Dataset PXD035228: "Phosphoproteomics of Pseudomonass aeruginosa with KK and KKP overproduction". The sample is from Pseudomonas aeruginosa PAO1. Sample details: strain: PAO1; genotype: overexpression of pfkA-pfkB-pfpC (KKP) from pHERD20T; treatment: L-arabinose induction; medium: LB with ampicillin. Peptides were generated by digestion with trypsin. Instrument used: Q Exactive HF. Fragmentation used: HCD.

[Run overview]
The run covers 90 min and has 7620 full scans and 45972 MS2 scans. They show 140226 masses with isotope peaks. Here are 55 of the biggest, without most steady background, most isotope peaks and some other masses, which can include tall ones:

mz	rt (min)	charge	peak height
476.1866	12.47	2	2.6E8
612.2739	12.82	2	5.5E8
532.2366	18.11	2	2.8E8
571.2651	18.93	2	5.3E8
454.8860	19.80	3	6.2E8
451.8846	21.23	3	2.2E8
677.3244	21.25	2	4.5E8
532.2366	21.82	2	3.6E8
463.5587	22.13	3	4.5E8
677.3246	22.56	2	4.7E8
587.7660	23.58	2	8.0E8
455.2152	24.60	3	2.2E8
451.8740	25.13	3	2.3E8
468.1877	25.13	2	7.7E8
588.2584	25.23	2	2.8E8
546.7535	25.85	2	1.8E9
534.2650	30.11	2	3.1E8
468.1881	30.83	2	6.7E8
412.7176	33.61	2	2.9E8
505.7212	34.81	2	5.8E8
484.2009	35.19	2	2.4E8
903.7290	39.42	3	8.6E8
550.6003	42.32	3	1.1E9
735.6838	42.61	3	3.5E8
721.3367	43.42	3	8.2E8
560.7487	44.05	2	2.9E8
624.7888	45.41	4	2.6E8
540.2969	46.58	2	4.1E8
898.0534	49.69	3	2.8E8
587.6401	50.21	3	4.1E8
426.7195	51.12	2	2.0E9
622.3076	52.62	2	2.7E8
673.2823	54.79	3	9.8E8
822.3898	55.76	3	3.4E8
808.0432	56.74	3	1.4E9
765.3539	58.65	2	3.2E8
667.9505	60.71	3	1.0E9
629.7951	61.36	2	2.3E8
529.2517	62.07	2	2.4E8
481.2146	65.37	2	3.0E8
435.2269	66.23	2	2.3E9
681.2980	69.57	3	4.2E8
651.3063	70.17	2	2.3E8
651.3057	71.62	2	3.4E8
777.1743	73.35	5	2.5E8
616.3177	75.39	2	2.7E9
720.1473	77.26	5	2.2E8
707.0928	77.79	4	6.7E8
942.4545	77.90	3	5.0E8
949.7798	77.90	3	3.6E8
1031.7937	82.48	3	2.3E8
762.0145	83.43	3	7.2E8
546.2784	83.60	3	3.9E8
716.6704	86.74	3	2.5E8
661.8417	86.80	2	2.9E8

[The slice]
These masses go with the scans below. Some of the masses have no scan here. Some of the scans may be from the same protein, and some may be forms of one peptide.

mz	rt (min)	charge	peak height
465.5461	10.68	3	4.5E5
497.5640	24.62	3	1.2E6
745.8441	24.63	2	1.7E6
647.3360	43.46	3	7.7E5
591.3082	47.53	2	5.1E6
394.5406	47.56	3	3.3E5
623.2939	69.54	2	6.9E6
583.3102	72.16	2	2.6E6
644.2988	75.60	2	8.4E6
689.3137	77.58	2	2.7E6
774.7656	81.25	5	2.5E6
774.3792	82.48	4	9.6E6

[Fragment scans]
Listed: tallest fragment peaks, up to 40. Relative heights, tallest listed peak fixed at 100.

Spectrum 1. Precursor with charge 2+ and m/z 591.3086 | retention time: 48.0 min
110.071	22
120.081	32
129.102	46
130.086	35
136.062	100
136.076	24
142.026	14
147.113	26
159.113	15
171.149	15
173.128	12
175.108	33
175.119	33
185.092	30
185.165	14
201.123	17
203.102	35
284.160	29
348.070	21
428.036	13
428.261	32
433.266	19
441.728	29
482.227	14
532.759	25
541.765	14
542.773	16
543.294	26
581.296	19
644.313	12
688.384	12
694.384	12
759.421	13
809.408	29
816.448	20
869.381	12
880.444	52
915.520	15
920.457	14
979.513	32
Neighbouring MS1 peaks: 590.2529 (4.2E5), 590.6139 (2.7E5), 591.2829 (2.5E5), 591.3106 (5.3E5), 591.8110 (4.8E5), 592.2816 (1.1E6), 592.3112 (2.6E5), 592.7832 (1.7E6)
Interpretation: TTVADIVSTM[+15.9949]K
Reliability: almost certain
Other possibilities: none
Protein: SCP2 domain-containing protein (PA1830, Q9I2R5)
Ions assigned: y1-H2O 129.10, y1-NH3 130.09, y1 147.11, a2 175.11, b2-H2O 185.09, b2 203.10, b3-H2O 284.16, y4 482.23, y5 581.30, y6 694.38, y7 809.41, y8-CH4SO 816.45, y8 880.44, y9-CH4SO 915.52, y9 979.51

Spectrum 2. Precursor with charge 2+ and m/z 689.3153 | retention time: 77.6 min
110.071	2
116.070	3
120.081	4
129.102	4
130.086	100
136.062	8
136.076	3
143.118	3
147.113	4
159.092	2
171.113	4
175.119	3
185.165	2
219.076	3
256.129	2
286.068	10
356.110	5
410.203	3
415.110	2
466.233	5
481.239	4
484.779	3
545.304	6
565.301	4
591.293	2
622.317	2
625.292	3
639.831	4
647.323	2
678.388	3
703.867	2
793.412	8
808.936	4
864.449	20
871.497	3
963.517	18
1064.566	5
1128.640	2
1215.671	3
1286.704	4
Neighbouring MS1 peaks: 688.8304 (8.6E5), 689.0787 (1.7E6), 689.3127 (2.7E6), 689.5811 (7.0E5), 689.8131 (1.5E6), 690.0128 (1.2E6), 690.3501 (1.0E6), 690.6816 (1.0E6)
Interpretation: MT[+79.9663]TVADIVSTMK at M+1
Reliability: almost certain
Other possibilities: none
Protein: SCP2 domain-containing protein (PA1830, Q9I2R5)
Ions assigned: y1-H2O 129.10, y1-NH3 130.09, int(VA-CO) 143.12, y1 147.11, int(VA) 171.11, y4 466.23, y5 565.30, parent-H3PO4 2+ 639.83, y6 678.39, y7 793.41, y8 864.45, y9 963.52, y10 1064.57

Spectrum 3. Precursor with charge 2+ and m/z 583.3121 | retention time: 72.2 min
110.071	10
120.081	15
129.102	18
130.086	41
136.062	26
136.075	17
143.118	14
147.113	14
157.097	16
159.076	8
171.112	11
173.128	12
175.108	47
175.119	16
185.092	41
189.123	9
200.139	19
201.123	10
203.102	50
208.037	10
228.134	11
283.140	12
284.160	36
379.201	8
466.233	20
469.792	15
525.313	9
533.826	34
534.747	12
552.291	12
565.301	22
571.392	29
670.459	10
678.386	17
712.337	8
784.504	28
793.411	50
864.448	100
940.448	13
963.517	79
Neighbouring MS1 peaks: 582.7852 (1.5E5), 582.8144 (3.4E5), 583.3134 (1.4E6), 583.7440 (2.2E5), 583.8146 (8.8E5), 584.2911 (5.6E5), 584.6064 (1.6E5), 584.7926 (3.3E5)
Relative to scan 1, this peptide measures about 15.99 Da lighter. Shared peaks include scan 1's b2 and y1. Moved by the same mass: that scan's y4 to 466.23, y5 to 565.30, y6 to 678.39, y7 to 793.41, y8 to 864.45.
Interpretation: TTVADIVSTMK
Reliability: almost certain
Other possibilities: none
Protein: SCP2 domain-containing protein (PA1830, Q9I2R5)
Ions assigned: y1-H2O 129.10, y1-NH3 130.09, int(VA-CO) 143.12, y1 147.11, int(VA) 171.11, int(TV-CO) 173.13, a2 175.11, b2-H2O 185.09, int(TV) 201.12, b2 203.10, b3-H2O 284.16, y3 379.20, y4 466.23, y5 565.30, y6 678.39, y7 793.41, y8 864.45, y9 963.52

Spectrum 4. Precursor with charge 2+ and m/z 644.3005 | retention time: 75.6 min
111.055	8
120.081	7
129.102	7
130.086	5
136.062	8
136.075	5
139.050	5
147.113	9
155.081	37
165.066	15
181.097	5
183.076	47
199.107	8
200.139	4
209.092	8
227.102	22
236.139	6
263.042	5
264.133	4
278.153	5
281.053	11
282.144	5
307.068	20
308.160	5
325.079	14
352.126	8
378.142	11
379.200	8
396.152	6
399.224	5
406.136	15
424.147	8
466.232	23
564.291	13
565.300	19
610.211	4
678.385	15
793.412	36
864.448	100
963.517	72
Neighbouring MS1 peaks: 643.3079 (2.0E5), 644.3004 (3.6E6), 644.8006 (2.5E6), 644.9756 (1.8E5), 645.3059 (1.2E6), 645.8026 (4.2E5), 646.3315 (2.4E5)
Relative to scan 3, the neutral mass is about 121.98 Da heavier. Recurring here: that scan's y1, y3, y4, y5, y6, y7, y8 and y9. Shifted by that mass: that scan's b2 to 325.08.
Interpretation: [+42.0106]-T[+79.9663]TVADIVSTMK
Reliability: highly likely
Other possibilities: [+42.0106]-TT[+79.9663]VADIVSTMK (less likely)
Protein: SCP2 domain-containing protein (PA1830, Q9I2R5)
Ions assigned (first sequence): y1-H2O 129.10, y1-NH3 130.09, y1 147.11, b2-H3PO4 227.10, y2 278.15, b2-H2O 307.07, b2 325.08, y3 379.20, a3 396.15, int(VADI) 399.22, b3-H2O 406.14, b3 424.15, y4 466.23, y5 565.30, b5 610.21, y6 678.39, y7 793.41, y8 864.45, y9 963.52

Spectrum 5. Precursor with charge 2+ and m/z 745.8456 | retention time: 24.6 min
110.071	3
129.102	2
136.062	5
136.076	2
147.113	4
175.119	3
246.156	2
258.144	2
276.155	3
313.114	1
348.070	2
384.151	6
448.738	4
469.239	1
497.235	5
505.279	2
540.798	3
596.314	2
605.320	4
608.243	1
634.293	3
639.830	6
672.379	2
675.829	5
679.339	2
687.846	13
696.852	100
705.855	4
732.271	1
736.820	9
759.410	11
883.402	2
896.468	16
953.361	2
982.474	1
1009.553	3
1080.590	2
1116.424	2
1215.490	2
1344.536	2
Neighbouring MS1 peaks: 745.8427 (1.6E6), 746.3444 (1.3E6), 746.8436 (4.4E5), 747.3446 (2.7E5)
Interpretation: GGS[+79.9663]EAIHSNQAIAR
Reliability: almost certain
Other possibilities: none
Protein: Gamma-glutamyl phosphate reductase (proA, Q9HX20)
Ions assigned: imm H 110.07, y1 175.12, y2 246.16, b4-H3PO4 313.11, b5-H3PO4 384.15, y8 2+ 448.74, b6-H3PO4 497.24, y9 2+ 505.28, y10 2+ 540.80, y11-H2O 2+ 596.31, y11 2+ 605.32, b7-H3PO4 634.29, y12-H3PO4 2+ 639.83, y6 672.38, parent-H3PO4 2+ 696.85, b7 732.27, y7 759.41, y8 896.47, y9 1009.55, y10 1080.59

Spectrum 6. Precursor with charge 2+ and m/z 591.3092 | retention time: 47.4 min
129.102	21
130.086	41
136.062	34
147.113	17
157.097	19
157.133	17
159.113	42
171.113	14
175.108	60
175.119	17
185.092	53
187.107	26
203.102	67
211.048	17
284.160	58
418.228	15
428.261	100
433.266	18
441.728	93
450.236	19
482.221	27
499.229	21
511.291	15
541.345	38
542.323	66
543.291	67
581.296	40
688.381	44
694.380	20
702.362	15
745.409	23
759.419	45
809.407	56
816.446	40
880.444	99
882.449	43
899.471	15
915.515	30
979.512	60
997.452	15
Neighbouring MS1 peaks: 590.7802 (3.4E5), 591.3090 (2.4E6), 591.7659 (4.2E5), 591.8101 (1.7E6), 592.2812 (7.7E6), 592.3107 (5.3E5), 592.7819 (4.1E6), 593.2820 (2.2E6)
Same precursor as scan 1. Recurring here: scan 1's b2, y1, y5, y6, y7, y8 and y9.
Interpretation: TTVADIVSTM[+15.9949]K
Reliability: almost certain
Other possibilities: none
Protein: SCP2 domain-containing protein (PA1830, Q9I2R5)
Ions assigned: y1-H2O 129.10, y1-NH3 130.09, y1 147.11, a2 175.11, b2-H2O 185.09, b2 203.10, b3-H2O 284.16, y4-CH4SO 418.23, y5 581.30, y6 694.38, y7-CH4SO 745.41, y7 809.41, y8-CH4SO 816.45, y8 880.44, y9-CH4SO 915.52, y9 979.51

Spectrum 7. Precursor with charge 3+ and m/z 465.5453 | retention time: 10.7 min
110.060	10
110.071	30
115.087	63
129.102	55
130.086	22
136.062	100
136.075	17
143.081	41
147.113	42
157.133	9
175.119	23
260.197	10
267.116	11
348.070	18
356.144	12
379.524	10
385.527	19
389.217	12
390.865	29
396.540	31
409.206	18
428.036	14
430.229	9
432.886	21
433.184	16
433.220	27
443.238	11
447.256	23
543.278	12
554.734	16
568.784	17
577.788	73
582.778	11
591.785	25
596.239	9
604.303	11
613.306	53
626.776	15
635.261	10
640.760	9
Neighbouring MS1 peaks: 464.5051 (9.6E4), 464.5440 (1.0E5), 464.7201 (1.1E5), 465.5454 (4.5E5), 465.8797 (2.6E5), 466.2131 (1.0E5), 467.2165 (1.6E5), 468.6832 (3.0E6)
Interpretation: AAS[+79.9663]AEVHEHVHK
Reliability: highly likely
Other possibilities: none
Protein: Copper chaperone PCu(A)C (PA3785, Q9HXL0)
Ions assigned: imm H 110.07, a2 115.09, y1-H2O 129.10, y1-NH3 130.09, b2 143.08, y1 147.11, parent-H3PO4 3+ 432.89, parent-H3PO4 3+ iso1 433.22, y7 2+ 443.24, y9 2+ 543.28, y10-H3PO4 2+ 577.79, y11-H3PO4 2+ 613.31, y10 2+ 626.78

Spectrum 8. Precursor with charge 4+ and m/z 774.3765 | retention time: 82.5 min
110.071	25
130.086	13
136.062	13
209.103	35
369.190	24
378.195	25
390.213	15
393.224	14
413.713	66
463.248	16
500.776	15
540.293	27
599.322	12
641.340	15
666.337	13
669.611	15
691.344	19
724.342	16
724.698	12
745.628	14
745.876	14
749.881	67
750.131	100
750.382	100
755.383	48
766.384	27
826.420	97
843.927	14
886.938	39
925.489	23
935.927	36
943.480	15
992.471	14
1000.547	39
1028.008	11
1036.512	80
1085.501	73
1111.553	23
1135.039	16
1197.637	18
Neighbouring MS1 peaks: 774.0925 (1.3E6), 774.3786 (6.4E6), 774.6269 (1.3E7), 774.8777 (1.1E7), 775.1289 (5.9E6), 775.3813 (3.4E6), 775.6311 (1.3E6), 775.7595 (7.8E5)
Interpretation: no confident match

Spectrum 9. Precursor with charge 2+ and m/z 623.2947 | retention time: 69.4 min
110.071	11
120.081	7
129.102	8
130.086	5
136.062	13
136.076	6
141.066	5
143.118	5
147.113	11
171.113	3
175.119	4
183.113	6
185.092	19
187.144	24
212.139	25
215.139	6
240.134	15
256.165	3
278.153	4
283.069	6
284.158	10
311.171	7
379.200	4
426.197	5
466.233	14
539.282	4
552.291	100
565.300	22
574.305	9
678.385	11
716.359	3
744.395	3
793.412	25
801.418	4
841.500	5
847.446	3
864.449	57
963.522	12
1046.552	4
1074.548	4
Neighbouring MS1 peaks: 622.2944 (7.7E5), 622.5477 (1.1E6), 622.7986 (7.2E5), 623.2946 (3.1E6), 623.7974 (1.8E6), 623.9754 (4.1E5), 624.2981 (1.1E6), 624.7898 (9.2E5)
Against scan 4, the neutral mass is about 42.01 Da lighter. Recurring here: scan 4's y2, y3, y4, y5, y6, y7, y8 and y9. Moved by the same mass: that scan's b2 to 283.07.
Interpretation: TT[+79.9663]VADIVSTMK
Reliability: about even
Other possibilities: T[+79.9663]TVADIVSTMK (about even)
Protein: SCP2 domain-containing protein (PA1830, Q9I2R5)
Ions assigned (first sequence): y1-H2O 129.10, y1-NH3 130.09, int(VA-CO) 143.12, y1 147.11, int(VA) 171.11, b2-H3PO4 185.09, y2 278.15, b2 283.07, b3-H3PO4 284.16, y3 379.20, y4 466.23, y5 565.30, parent-H3PO4 2+ 574.31, y6 678.39, y7 793.41, y8 864.45, y9 963.52, y10-H3PO4 1046.55

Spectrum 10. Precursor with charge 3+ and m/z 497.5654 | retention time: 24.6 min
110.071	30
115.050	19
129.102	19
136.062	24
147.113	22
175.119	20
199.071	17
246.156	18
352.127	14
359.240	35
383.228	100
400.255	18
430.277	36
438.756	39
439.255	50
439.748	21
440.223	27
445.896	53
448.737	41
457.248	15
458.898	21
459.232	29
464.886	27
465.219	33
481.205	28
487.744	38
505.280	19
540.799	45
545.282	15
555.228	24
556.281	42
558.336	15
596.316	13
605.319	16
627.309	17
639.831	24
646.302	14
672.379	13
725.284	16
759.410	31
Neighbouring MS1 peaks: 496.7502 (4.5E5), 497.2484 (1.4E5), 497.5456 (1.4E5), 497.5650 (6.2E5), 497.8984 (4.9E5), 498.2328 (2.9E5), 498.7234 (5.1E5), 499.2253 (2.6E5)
The same neutral mass as scan 5, in a different charge state and at about the same time. Shared peaks include scan 5's y1, y2, y6, y7, y8 2+, y9 2+, y10 2+ and y11 2+.
Interpretation: GGS[+79.9663]EAIHSNQAIAR
Reliability: almost certain
Other possibilities: none
Protein: Gamma-glutamyl phosphate reductase (proA, Q9HX20)
Ions assigned: imm H 110.07, b2 115.05, y1 175.12, y2 246.16, y3 359.24, y4 430.28, y8-NH3 2+ 440.22, y8 2+ 448.74, y9 2+ 505.28, y10 2+ 540.80, y5 558.34, y11-H2O 2+ 596.32, y11 2+ 605.32, y12-H3PO4 2+ 639.83, y6 672.38, y7 759.41

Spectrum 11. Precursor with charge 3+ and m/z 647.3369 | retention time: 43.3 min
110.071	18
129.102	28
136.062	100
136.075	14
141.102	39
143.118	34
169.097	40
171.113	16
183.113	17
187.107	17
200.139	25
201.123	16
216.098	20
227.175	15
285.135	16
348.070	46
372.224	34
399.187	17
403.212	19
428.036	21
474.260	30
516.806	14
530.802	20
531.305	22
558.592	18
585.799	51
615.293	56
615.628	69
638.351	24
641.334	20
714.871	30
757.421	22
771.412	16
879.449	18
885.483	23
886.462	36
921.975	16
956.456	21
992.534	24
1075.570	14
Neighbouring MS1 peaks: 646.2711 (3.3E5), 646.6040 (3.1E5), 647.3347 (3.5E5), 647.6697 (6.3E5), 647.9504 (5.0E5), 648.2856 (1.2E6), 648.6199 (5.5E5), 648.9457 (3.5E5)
Interpretation: PATEITVEDVQEQKPGAK
Reliability: highly likely
Other possibilities: none
Protein: Transcription termination/antitermination protein NusA (nusA, Q9HV54)
Ions assigned: y1-H2O 129.10, a2 141.10, b2 169.10, y2-H2O 200.14, y2-NH3 201.12, y4 372.22, b4 399.19, parent-H2O 3+ 641.33, y13 2+ 714.87, y7 757.42, y14 2+ 771.41, y8 885.48, y16 2+ 886.46, y17 2+ 921.98, b9 956.46

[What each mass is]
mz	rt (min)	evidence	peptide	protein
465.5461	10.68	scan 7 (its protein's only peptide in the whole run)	AAS[+79.9663]AEVHEHVHK	Copper chaperone PCu(A)C (Q9HXL0) (rests on one peptide)
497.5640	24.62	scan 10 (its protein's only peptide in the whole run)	GGS[+79.9663]EAIHSNQAIAR	proA (rests on one peptide)
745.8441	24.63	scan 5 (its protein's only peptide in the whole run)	GGS[+79.9663]EAIHSNQAIAR	proA (rests on one peptide)
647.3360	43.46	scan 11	PATEITVEDVQEQKPGAK	nusA
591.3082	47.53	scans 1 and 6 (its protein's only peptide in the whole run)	TTVADIVSTM[+15.9949]K	SCP2 domain-containing protein (Q9I2R5) (rests on one peptide)
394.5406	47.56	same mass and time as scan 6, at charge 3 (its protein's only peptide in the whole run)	TTVADIVSTM[+15.9949]K	SCP2 domain-containing protein (Q9I2R5) (rests on one peptide)
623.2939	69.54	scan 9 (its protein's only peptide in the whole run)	TT[+79.9663]VADIVSTMK (site uncertain)	SCP2 domain-containing protein (Q9I2R5) (rests on one peptide)
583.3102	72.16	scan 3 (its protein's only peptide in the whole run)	TTVADIVSTMK	SCP2 domain-containing protein (Q9I2R5) (rests on one peptide)
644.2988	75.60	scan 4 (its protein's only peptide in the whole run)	[+42.0106]-T[+79.9663]TVADIVSTMK (site uncertain)	SCP2 domain-containing protein (Q9I2R5) (rests on one peptide)
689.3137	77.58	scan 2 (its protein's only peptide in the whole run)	MT[+79.9663]TVADIVSTMK at M+1	SCP2 domain-containing protein (Q9I2R5) (rests on one peptide)
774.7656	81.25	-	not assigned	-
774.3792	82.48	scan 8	not assigned	-

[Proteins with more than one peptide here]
- Scans 1, 2, 3, 4, 6 and 9: 2 peptides of SCP2 domain-containing protein (PA1830, Q9I2R5). These scans cover residues 1-12 of its 104 residues.